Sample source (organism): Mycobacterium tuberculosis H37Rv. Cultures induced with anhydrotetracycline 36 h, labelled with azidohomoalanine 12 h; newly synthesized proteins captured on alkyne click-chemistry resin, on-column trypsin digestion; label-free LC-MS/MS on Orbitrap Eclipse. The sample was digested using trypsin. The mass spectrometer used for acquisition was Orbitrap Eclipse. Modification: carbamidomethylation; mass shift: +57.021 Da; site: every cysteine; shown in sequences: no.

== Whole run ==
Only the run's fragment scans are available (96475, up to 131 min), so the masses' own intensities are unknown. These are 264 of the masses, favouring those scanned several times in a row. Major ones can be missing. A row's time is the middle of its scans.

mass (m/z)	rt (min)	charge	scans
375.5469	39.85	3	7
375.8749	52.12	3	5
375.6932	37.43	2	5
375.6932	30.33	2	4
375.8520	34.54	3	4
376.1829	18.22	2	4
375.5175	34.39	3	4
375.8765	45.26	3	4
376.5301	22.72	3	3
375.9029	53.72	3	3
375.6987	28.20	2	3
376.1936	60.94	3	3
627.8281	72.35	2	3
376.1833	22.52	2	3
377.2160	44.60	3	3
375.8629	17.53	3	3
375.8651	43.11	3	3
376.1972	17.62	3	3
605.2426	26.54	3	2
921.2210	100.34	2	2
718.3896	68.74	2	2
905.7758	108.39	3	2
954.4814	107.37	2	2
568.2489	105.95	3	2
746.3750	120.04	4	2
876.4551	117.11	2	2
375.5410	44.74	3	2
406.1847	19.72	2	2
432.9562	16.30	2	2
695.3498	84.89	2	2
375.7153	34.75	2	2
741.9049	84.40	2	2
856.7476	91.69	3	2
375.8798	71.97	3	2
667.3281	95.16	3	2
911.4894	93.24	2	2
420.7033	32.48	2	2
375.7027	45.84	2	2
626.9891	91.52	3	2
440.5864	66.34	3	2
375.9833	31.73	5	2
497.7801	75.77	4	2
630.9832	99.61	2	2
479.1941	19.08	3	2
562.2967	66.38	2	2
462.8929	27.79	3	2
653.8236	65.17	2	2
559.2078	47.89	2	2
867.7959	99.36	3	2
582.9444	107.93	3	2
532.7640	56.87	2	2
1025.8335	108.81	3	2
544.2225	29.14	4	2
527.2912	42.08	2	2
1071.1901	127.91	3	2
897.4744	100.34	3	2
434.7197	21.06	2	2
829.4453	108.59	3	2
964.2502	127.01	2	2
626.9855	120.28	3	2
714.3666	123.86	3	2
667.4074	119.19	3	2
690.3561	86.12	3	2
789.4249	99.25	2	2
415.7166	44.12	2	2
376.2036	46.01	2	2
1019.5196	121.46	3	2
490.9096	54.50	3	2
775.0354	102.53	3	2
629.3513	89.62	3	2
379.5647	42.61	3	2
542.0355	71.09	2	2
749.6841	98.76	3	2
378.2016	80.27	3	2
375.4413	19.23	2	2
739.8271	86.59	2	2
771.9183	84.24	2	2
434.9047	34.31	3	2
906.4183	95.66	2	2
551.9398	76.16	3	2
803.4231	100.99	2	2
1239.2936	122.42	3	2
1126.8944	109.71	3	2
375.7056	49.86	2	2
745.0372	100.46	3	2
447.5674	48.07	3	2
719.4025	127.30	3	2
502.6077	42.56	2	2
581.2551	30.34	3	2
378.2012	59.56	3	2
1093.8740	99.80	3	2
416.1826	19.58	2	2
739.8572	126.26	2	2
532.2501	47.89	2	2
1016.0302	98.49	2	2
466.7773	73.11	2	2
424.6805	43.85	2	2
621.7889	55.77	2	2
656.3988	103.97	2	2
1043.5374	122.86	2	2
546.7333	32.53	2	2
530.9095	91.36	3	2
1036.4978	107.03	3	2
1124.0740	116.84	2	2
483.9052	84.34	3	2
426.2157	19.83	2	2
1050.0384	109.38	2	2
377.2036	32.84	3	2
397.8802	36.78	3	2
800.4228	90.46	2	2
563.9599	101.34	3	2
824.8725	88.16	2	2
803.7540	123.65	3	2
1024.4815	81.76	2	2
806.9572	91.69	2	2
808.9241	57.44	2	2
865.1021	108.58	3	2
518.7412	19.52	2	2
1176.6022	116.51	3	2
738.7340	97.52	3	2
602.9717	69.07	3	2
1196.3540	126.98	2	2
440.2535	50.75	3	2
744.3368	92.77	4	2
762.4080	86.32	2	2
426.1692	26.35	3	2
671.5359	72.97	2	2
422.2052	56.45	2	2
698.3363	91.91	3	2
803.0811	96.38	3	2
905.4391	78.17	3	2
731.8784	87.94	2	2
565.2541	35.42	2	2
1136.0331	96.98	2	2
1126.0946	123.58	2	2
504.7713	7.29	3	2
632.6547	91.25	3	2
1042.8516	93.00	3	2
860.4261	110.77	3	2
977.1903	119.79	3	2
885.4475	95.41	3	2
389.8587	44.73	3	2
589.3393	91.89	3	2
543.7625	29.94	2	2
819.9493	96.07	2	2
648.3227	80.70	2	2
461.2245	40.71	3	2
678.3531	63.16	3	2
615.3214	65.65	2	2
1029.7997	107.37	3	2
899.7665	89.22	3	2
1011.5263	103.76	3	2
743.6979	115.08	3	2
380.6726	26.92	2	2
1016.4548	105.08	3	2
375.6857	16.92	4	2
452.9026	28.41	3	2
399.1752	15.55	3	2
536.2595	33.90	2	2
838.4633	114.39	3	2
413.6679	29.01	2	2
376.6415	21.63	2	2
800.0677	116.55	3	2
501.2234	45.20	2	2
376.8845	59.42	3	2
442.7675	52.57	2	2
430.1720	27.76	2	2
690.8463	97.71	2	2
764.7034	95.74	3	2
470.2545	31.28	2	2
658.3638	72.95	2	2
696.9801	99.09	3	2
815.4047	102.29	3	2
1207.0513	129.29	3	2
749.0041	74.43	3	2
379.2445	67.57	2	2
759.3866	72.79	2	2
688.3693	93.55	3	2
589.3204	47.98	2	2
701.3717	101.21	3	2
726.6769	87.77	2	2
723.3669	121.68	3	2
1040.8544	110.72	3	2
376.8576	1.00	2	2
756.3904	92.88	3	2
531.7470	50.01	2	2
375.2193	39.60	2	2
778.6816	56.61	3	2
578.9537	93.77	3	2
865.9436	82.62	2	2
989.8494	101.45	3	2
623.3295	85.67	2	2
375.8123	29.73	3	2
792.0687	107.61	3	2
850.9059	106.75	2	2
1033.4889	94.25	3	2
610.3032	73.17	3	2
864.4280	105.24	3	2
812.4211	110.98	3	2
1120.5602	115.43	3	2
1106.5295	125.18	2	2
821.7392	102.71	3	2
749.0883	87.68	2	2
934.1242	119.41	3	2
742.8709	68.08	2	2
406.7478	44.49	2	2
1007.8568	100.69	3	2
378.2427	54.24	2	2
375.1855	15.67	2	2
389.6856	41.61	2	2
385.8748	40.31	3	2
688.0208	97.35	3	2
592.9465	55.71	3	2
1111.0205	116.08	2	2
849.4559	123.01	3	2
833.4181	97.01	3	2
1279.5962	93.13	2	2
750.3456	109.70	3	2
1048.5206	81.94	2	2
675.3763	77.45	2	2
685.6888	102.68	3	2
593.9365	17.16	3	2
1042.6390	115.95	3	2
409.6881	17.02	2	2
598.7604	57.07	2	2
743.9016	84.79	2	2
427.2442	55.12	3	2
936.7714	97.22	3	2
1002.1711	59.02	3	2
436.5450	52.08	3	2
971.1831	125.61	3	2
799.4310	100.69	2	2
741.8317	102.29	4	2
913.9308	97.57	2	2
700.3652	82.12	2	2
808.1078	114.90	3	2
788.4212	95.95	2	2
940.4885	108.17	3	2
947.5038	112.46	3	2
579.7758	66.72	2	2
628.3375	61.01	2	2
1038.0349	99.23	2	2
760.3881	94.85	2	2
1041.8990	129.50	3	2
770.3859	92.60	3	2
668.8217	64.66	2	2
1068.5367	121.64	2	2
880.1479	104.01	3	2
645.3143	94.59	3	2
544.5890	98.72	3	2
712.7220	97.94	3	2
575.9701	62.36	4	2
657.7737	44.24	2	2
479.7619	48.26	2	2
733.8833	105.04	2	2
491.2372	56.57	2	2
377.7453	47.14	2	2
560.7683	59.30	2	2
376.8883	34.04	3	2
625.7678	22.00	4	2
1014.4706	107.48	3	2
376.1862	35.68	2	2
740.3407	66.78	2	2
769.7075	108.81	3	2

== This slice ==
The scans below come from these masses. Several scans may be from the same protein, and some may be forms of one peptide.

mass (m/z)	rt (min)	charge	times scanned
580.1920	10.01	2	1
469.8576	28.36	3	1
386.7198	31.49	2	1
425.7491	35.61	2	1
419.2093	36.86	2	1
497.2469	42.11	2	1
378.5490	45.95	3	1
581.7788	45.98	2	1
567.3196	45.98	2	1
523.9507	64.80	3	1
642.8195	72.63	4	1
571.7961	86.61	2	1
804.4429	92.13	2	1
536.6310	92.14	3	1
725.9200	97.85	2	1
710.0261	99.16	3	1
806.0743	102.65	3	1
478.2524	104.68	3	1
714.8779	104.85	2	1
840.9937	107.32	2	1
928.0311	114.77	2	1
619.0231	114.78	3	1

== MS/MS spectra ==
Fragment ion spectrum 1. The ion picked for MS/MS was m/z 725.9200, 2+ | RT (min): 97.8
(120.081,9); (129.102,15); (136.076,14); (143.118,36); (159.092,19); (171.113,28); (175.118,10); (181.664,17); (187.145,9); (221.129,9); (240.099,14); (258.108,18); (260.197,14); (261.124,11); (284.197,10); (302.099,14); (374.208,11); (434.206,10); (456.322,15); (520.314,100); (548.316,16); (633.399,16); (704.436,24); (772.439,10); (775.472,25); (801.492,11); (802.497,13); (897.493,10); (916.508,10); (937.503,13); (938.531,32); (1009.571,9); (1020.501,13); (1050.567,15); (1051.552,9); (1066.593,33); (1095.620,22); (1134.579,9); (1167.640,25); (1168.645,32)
Ranked matches:
1) AVLTGAYAALPYLK (99%)
Fragment matches: 129.102 is y1-H2O+, 136.076 is imm Y, 143.118 is a2+, 171.113 is b2+, 260.197 is y2+, 261.124 is internal-PY, 284.197 is b3+, 374.208 is internal-LPY, 520.314 is y4+, 633.399 is y5+, 704.436 is y6+, 775.472 is y7+, 938.531 is y8+, 1009.571 is y9+, 1066.593 is y10+, 1167.640 is y11+, 1168.645 is y11+ 13C

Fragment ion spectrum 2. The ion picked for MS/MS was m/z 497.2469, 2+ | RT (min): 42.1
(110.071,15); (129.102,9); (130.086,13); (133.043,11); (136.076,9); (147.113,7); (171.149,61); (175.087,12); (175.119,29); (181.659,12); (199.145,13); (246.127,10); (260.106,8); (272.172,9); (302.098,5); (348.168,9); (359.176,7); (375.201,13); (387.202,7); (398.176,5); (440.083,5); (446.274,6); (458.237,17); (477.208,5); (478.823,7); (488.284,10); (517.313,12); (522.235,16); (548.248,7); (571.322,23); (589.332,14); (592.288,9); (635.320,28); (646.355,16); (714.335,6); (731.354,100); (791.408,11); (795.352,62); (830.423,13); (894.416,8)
Ranked matches:
1) VVCLM[Oxidation]AER (99%)
Fragment matches: 133.043 is imm C(cam), 171.149 is a2+, 175.119 is y1+, 199.145 is b2+, 359.176 is b3+, 375.201 is y3+, 398.176 is y6++, 458.237 is y4-CH4SO+, 522.235 is y4+, 571.322 is y5-CH4SO+, 635.320 is y5+, 731.354 is y6-CH4SO+, 795.352 is y6+, 830.423 is y7-CH4SO+, 894.416 is y7+

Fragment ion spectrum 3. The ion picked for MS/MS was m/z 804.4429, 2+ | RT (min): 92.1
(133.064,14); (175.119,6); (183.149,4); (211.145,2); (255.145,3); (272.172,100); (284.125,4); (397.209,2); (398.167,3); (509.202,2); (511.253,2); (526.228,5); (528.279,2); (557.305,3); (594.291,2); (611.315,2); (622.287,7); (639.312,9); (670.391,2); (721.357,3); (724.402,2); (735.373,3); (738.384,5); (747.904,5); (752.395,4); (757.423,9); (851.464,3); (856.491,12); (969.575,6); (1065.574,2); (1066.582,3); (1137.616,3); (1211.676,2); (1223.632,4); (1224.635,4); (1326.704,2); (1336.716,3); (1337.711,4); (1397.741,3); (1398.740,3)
Ranked matches:
1) LPADNQIVSLVADPR (99%)
Fragment matches: 175.119 is y1+, 183.149 is a2+, 211.145 is b2+, 255.145 is y2-NH3+, 272.172 is y2+, 284.125 is internal-PAD, 397.209 is b4+, 398.167 is internal-PADN, 511.253 is b5+, 526.228 is internal-PADNQ, 557.305 is y5+, 611.315 is a6+, 622.287 is b6-NH3+, 639.312 is b6+, 670.391 is y6+, 724.402 is a7+, 735.373 is b7-NH3+, 747.904 is y14++, 752.395 is b7+, 757.423 is y7+, 851.464 is b8+, 856.491 is y8+, 969.575 is y9+, 1211.676 is y11+, 1326.704 is y12+, 1336.716 is b13+, 1337.711 is b13+ 13C, 1397.741 is y13+, 1398.740 is y13+ 13C

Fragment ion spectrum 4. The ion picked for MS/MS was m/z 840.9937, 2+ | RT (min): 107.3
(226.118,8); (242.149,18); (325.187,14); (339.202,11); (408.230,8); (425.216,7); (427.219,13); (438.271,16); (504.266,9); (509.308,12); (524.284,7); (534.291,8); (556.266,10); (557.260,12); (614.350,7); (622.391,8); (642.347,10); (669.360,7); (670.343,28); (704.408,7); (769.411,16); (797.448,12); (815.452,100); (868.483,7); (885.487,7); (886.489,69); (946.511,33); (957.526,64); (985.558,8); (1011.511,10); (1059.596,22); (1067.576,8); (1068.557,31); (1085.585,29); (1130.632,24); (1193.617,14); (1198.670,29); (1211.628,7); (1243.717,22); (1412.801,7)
Ranked matches:
1) LPGAVLAIGNAPTALFR (90%)
Fragment matches: 339.202 is b4+, 438.271 is b5+, 622.391 is b7+, 704.408 is y6+, 946.511 is y9+, 1059.596 is y10+, 1130.632 is y11+, 1243.717 is y12+

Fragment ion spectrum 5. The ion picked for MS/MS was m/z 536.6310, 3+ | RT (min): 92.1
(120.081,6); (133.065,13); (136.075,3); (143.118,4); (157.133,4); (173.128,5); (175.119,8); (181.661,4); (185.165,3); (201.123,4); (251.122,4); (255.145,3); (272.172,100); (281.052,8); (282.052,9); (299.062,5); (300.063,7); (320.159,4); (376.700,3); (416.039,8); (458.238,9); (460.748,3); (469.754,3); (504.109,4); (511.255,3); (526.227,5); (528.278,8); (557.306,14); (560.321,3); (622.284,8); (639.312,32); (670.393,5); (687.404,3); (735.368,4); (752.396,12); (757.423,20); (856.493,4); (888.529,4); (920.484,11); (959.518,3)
The same neutral mass as scan 3, in a different charge state and at about the same time. The peaks in common include that scan's b6+, b7+, y1+, y2+, y5+, y6+, y7+ and y8+.
Ranked matches:
1) LPADNQIVSLVADPR (99%)
Fragment matches: 173.128 is internal-SL-CO, 175.119 is y1+, 201.123 is internal-SL, 255.145 is y2-NH3+, 272.172 is y2+, 458.238 is y4+, 511.255 is b5+, 526.227 is internal-PADNQ, 557.306 is y5+, 622.284 is b6-NH3+, 639.312 is b6+, 670.393 is y6+, 735.368 is b7-NH3+, 752.396 is b7+, 757.423 is y7+, 856.493 is y8+, 920.484 is b9-H2O+

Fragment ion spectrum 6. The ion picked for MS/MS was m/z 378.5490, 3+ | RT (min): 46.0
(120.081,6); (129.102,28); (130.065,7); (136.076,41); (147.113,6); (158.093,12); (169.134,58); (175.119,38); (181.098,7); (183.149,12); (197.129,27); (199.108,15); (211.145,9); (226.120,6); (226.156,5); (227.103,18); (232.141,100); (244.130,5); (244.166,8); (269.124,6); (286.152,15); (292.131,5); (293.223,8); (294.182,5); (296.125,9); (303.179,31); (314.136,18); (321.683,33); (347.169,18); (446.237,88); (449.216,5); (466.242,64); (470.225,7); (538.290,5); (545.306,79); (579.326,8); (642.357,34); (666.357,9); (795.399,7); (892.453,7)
Ranked matches:
1) LKPESLYQR (99%)
Fragment matches: 136.076 is imm Y, 158.093 is y1-NH3+, 175.119 is y1+, 286.152 is y2-NH3+, 296.125 is internal-PES-H2O, 303.179 is y2+, 314.136 is internal-PES, 449.216 is y3-NH3+, 466.242 is y3+, 538.290 is b5-NH3+, 579.326 is y4+, 666.357 is y5+, 795.399 is y6+, 892.453 is y7+
Another precursor seems to contribute: LPVVDGR [z=2] - 211.145 is b2+, 232.141 is y2+, 347.169 is y3+, 446.237 is y4+, 545.306 is y5+, 642.357 is y6+

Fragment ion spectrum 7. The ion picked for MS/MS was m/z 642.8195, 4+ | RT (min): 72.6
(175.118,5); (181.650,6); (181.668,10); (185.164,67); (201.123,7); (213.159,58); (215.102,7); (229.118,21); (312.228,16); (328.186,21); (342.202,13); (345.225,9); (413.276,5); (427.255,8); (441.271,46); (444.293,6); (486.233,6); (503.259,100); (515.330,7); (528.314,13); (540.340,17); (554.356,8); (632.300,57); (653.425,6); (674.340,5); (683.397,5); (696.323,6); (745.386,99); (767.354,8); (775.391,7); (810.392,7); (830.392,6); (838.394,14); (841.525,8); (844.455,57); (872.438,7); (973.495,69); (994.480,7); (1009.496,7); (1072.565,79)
Ranked matches:
1) LIHTCGQVDVAEHVAYTDDVVAR (90%)
Fragment matches: 175.118 is y1+, 345.225 is y3+, 444.293 is y4+, 632.300 is b17+++, 674.340 is y6+, 775.391 is y7+, 810.392 is b7+, 830.392 is y15++, 1009.496 is y9+

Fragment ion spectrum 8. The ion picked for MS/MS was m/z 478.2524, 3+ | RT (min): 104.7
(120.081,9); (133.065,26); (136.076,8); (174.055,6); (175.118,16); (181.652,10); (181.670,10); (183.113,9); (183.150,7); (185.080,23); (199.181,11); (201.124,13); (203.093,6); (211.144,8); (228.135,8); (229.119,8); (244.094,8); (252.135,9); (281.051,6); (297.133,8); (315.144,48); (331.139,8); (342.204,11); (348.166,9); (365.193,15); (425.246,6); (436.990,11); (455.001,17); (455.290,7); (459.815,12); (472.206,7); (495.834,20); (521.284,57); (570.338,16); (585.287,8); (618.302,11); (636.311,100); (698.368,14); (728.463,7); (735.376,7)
Ranked matches:
1) LDILNEVDGVW[Trp->Kynurenin]R (90%)
Fragment matches: 175.118 is y1+, 201.124 is a2+, 228.135 is internal-LN, 229.119 is b2+, 244.094 is internal-NE, 342.204 is b3+, 348.166 is y2-NH3+, 365.193 is y2+, 455.290 is b4+, 521.284 is y4+, 618.302 is y5-H2O+, 636.311 is y5+, 698.368 is b6+, 735.376 is y6+

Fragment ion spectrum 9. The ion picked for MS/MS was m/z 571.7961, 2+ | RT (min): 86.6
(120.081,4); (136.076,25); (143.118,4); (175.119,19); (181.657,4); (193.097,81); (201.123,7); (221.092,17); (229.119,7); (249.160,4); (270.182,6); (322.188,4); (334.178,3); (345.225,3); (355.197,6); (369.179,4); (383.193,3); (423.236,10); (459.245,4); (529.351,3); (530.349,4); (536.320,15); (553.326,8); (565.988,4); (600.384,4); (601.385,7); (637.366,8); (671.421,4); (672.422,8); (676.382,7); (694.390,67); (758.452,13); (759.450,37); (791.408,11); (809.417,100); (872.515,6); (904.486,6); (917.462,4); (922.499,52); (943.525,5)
Ranked matches:
1) GYLDGTLTFR (99%)
Fragment matches: 120.081 is imm F, 136.076 is imm Y, 175.119 is y1+, 193.097 is a2+, 201.123 is internal-LD-CO, 221.092 is b2+, 229.119 is internal-LD, 322.188 is y2+, 334.178 is b3+, 423.236 is y3+, 536.320 is y4+, 637.366 is y5+, 676.382 is y6-H2O+, 694.390 is y6+, 791.408 is y7-H2O+, 809.417 is y7+, 904.486 is y8-H2O+, 922.499 is y8+

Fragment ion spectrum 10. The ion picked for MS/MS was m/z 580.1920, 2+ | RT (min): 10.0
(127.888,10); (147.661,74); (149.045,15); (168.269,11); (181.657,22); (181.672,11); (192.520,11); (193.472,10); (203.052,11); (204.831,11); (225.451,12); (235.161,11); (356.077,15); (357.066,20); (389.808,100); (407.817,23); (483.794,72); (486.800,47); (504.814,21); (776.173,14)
Ranked matches: no peptide assigned

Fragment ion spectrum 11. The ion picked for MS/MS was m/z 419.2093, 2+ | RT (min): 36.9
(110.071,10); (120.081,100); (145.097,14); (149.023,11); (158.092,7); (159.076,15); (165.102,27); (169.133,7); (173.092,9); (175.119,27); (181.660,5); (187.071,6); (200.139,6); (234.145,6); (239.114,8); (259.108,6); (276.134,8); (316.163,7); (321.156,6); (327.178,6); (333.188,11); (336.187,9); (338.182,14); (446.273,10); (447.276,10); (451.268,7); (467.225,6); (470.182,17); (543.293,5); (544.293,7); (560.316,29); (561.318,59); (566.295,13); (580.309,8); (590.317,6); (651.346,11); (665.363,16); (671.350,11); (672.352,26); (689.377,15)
Ranked matches:
1) DAAEIYR (99%)
Fragment matches: 158.092 is y1-NH3+, 159.076 is a2+, 175.119 is y1+, 187.071 is b2+, 321.156 is y2-NH3+, 338.182 is y2+, 451.268 is y3+, 580.309 is y4+, 651.346 is y5+

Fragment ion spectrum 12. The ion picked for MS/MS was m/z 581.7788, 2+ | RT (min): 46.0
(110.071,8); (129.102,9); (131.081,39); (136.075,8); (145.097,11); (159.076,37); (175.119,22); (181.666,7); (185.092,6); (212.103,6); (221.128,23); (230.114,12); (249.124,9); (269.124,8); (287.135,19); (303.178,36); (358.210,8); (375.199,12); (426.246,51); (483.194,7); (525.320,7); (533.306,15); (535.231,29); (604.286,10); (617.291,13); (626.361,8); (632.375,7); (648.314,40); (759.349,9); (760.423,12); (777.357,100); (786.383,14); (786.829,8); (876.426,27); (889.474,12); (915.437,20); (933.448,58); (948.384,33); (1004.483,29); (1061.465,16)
Ranked matches:
1) SAAGVELCAER (99%)
Fragment matches: 131.081 is a2+, 159.076 is b2+, 175.119 is y1+, 212.103 is b3-H2O+, 230.114 is b3+, 269.124 is b4-H2O+, 287.135 is b4+, 375.199 is y3+, 535.231 is y4+, 648.314 is y5+, 759.349 is y6-H2O+, 777.357 is y6+, 876.426 is y7+, 915.437 is y8-H2O+, 933.448 is y8+, 1004.483 is y9+

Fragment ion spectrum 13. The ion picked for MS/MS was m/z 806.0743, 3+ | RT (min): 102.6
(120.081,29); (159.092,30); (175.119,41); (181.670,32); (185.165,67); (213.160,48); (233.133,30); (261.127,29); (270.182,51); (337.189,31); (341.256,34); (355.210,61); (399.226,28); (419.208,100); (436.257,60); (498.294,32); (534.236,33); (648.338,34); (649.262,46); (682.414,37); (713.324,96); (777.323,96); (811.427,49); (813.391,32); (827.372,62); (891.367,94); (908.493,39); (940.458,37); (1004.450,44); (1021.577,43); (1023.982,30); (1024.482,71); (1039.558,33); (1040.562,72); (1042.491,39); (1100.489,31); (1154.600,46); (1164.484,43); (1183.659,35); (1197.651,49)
Ranked matches: unassigned

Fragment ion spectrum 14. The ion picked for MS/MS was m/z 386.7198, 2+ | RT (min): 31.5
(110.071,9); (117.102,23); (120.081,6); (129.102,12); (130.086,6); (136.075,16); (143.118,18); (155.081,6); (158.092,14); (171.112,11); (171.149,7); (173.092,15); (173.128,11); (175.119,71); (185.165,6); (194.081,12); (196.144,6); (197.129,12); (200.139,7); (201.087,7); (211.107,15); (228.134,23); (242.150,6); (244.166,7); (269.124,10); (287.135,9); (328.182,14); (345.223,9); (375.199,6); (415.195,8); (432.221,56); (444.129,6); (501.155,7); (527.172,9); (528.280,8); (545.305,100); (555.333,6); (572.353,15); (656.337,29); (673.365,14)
Ranked matches:
1) VQLGAER (95%)
Fragment matches: 143.118 is internal-LG-CO, 158.092 is y1-NH3+, 171.112 is internal-LG, 173.092 is internal-AE-CO, 175.119 is y1+, 200.139 is a2+, 201.087 is internal-AE, 211.107 is b2-NH3+, 228.134 is b2+, 242.150 is internal-QL, 287.135 is y2-NH3+, 328.182 is y6-H2O++, 375.199 is y3+, 415.195 is y4-NH3+, 432.221 is y4+, 528.280 is y5-NH3+, 545.305 is y5+, 656.337 is y6-NH3+, 673.365 is y6+

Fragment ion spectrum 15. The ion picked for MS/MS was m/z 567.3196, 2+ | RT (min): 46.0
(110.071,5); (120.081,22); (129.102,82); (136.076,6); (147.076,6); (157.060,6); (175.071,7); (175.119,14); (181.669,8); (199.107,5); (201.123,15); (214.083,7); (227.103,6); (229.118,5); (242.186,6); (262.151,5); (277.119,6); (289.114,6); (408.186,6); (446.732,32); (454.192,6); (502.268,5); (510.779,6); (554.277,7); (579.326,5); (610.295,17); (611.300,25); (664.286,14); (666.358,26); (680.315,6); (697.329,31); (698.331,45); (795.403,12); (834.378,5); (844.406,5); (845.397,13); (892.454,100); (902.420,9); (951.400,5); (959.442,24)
The same neutral mass as scan 6, at another charge and at about the same time. Shared peaks include that scan's y1+, y4+, y5+, y6+ and y7+.
Ranked matches:
1) LKPESLYQR (99%)
Fragment matches: 136.076 is imm Y, 175.119 is y1+, 242.186 is b2+, 446.732 is y7++, 502.268 is y8-NH3++, 510.779 is y8++, 579.326 is y4+, 666.358 is y5+, 795.403 is y6+, 892.454 is y7+

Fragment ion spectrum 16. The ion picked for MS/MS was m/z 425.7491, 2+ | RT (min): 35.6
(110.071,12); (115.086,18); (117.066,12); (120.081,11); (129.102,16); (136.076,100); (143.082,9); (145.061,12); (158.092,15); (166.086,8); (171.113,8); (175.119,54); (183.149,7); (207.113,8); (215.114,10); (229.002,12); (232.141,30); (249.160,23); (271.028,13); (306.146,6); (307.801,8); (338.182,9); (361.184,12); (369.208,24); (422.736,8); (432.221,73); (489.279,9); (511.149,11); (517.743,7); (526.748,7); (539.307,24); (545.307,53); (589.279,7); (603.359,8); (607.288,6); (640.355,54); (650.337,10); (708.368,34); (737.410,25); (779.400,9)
Ranked matches:
1) LPTINHR (95%)
Fragment matches: 110.071 is imm H, 158.092 is y1-NH3+, 175.119 is y1+, 183.149 is a2+, 369.208 is y6++, 539.307 is y4+, 640.355 is y5+, 737.410 is y6+
Another precursor seems to contribute: AAYLAEGR [z=2] - 143.082 is b2+, 232.141 is y2+, 306.146 is b3+, 361.184 is y3+, 432.221 is y4+, 545.307 is y5+, 708.368 is y6+

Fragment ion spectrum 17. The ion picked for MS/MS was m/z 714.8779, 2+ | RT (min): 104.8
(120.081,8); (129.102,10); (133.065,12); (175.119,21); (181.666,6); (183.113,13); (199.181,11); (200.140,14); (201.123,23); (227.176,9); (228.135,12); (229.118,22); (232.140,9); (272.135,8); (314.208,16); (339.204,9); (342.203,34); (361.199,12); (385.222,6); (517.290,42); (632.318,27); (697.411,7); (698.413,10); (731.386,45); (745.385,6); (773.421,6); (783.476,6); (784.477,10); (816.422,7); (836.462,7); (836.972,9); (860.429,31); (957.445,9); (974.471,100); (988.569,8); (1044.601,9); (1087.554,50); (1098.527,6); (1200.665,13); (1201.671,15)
Relative to scan 8, the neutral mass is about 3.99 Da lighter. Recurring here: scan 8's b2+, b3+ and y1+. Shifted by that mass: scan 8's y2+ to 361.199, y4+ to 517.290, y5+ to 632.318, y6+ to 731.386.
Ranked matches:
1) LDILNEVDGVWR (99%)
Fragment matches: 175.119 is y1+, 199.181 is internal-IL-CO, 200.140 is internal-LN-CO, 201.123 is a2+, 227.176 is internal-IL, 228.135 is internal-LN, 229.118 is b2+, 314.208 is a3+, 342.203 is b3+, 361.199 is y2+, 517.290 is y4+, 632.318 is y5+, 731.386 is y6+, 860.429 is y7+, 957.445 is y8-NH3+, 974.471 is y8+, 1087.554 is y9+

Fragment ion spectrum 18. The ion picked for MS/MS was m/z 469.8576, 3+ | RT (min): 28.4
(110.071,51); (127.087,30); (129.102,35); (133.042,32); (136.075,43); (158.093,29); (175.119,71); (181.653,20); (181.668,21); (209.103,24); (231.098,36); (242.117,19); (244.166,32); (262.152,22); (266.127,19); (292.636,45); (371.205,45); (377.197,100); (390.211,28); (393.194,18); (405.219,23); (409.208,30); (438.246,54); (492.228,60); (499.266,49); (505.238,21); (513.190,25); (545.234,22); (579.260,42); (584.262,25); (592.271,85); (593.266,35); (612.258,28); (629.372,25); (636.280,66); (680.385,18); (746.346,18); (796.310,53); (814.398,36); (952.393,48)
Ranked matches:
1) SCAHGVCGSDAMR (99%)
Fragment matches: 110.071 is imm H, 133.042 is imm C(cam), 158.093 is y1-NH3+, 175.119 is y1+, 209.103 is internal-AH, 266.127 is internal-AHG, 377.197 is y3+, 492.228 is y4+, 513.190 is b5+, 545.234 is y10++, 579.260 is y5+, 584.262 is a6+, 612.258 is b6+, 636.280 is y6+, 796.310 is y7+, 952.393 is y9+

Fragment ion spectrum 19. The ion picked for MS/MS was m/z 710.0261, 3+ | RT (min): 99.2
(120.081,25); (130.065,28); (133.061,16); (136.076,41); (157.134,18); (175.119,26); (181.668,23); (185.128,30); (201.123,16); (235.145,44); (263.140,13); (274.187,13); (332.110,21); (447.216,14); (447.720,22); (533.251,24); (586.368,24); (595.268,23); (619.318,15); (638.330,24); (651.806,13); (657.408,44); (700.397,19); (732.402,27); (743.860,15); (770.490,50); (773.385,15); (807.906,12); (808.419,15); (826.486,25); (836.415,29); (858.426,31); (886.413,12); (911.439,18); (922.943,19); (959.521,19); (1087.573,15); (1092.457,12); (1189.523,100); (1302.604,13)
Ranked matches:
1) LAVETGAALLPTHCWFEGR (99%)
Fragment matches: 120.081 is imm F, 157.134 is a2+, 175.119 is y1+, 185.128 is b2+, 595.268 is y9++, 651.806 is y10++, 743.860 is y12++, 807.906 is y14++, 858.426 is y15++, 922.943 is y16++, 1092.457 is y8+, 1189.523 is y9+, 1302.604 is y10+

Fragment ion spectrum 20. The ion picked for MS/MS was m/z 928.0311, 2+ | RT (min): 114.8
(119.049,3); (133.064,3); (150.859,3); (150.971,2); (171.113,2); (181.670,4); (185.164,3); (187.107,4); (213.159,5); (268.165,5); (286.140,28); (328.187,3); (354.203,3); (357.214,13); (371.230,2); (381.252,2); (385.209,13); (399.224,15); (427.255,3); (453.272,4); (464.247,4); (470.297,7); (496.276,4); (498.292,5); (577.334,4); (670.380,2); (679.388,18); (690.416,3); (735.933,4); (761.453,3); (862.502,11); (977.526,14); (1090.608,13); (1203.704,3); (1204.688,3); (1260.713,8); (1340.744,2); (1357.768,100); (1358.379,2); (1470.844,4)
Ranked matches:
1) VADVLPGLIDTAILTSTR (99%)
Fragment matches: 171.113 is b2+, 185.164 is internal-VL-CO, 213.159 is internal-VL, 268.165 is internal-LPG, 286.140 is b3+, 328.187 is internal-DVL, 357.214 is a4+, 381.252 is internal-LPGL, 385.209 is b4+, 399.224 is internal-ADVL, 464.247 is y4+, 470.297 is a5+, 496.276 is internal-PGLID, 498.292 is b5+, 577.334 is y5+, 670.380 is y13-H2O++, 679.388 is y13++, 690.416 is y6+, 735.933 is y14++, 761.453 is y7+, 862.502 is y8+, 977.526 is y9+, 1090.608 is y10+, 1203.704 is y11+, 1260.713 is y12+, 1340.744 is y13-NH3+, 1357.768 is y13+, 1470.844 is y14+

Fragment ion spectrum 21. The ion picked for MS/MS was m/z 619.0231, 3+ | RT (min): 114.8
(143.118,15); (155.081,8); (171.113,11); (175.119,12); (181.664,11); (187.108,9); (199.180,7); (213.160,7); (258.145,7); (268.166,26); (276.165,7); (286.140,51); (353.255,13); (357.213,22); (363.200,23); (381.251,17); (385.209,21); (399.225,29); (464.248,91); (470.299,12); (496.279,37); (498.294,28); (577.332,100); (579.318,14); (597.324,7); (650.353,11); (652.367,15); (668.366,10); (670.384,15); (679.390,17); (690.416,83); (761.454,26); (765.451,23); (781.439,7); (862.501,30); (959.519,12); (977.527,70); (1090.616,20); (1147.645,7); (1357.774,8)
Same neutral mass as scan 20, at another charge and at about the same time. Recurring here: that scan's y5+, y6+, y7+, y8+, y9+, y10+, y13+ and y13++.
Ranked matches:
1) VADVLPGLIDTAILTSTR (99%)
Fragment matches: 143.118 is a2+, 155.081 is internal-PG, 171.113 is b2+, 175.119 is y1+, 213.160 is internal-VL, 258.145 is a3+, 268.166 is internal-LPG, 276.165 is y2+, 286.140 is b3+, 357.213 is a4+, 363.200 is y3+, 381.251 is internal-LPGL, 385.209 is b4+, 399.225 is internal-ADVL, 464.248 is y4+, 470.299 is a5+, 496.279 is internal-PGLID, 498.294 is b5+, 577.332 is y5+, 597.324 is internal-PGLIDT, 652.367 is b7+, 670.384 is y13-H2O++, 679.390 is y13++, 690.416 is y6+, 761.454 is y7+, 765.451 is b8+, 862.501 is y8+, 959.519 is y9-H2O+, 977.527 is y9+, 1090.616 is y10+, 1147.645 is b12-H2O+, 1357.774 is y13+

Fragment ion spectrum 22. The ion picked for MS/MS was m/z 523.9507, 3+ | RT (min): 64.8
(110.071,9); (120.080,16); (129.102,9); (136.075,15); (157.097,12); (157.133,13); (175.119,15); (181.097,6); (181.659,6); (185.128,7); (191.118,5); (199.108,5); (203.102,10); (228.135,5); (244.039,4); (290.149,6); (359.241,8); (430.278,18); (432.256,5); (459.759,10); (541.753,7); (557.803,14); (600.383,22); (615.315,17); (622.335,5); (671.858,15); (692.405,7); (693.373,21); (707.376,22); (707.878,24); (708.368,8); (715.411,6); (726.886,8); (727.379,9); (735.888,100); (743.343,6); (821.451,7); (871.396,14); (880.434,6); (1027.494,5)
Ranked matches:
1) VGAIDRNEDGLAALR (99%)
Fragment matches: 129.102 is a2+, 157.097 is b2+, 157.133 is internal-AI-CO, 175.119 is y1+, 185.128 is internal-AI, 228.135 is b3+, 359.241 is y3+, 430.278 is y4+, 557.803 is y10++, 600.383 is y6+, 615.315 is y11++, 671.858 is y12++, 707.376 is y13++, 707.878 is y13++ 13C, 715.411 is y7+, 726.886 is y14-H2O++, 727.379 is y14-NH3++, 735.888 is y14++

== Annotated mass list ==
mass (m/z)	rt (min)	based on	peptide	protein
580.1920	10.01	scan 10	unassigned	-
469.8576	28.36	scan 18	SCAHGVCGSDAMR	sdhB
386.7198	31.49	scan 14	VQLGAER	Probable short-chain type dehydrogenase/reductase (O07749)
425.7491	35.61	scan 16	LPTINHR	patA
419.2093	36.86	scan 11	DAAEIYR	cobH
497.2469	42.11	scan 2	VVCLM[Oxidation]AER	patA
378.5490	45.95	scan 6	LKPESLYQR	patA
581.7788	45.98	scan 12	SAAGVELCAER	cobH
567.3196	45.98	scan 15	LKPESLYQR	patA
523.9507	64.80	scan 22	VGAIDRNEDGLAALR	Probable short-chain type dehydrogenase/reductase (O07749)
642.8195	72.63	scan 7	LIHTCGQVDVAEHVAYTDDVVAR	cobH
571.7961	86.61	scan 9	GYLDGTLTFR	sdhB
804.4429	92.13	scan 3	LPADNQIVSLVADPR	cobH
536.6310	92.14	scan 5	LPADNQIVSLVADPR	cobH
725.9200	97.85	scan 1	AVLTGAYAALPYLK	Probable short-chain type dehydrogenase/reductase (O07749)
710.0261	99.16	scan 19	LAVETGAALLPTHCWFEGR	patA
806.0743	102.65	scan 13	unassigned	-
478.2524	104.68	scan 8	LDILNEVDGVW[Trp->Kynurenin]R	sdhB
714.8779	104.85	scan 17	LDILNEVDGVWR	sdhB
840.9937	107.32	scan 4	LPGAVLAIGNAPTALFR	cobH
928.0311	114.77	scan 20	VADVLPGLIDTAILTSTR	Probable short-chain type dehydrogenase/reductase (O07749)
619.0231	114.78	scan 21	VADVLPGLIDTAILTSTR	Probable short-chain type dehydrogenase/reductase (O07749)

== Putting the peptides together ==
- Scans 1, 14, 20, 21 and 22: 4 peptides of Probable short-chain type dehydrogenase/reductase (Rv1882c, O07749). These scans cover residues 28-49, 112-125 and 175-192 of its 277 residues.
- Scans 2, 6, 15, 16 and 19: 4 peptides of Phosphatidylinositol mannoside acyltransferase (patA, P9WMB5). These scans cover residues 99-105, 162-170, 205-212 and 237-255 of its 316 residues.
- Scans 3, 4, 5, 7, 11 and 12: 5 peptides of Precorrin-8X methylmutase (cobH, P9WP87). These scans cover residues 7-13, 39-61, 88-102 and 115-142 of its 208 residues.
- Scans 8, 9, 17 and 18: 3 peptides of succinate dehydrogenase (sdhB, O53371). These scans cover residues 67-76, 78-90 and 220-231 of its 263 residues.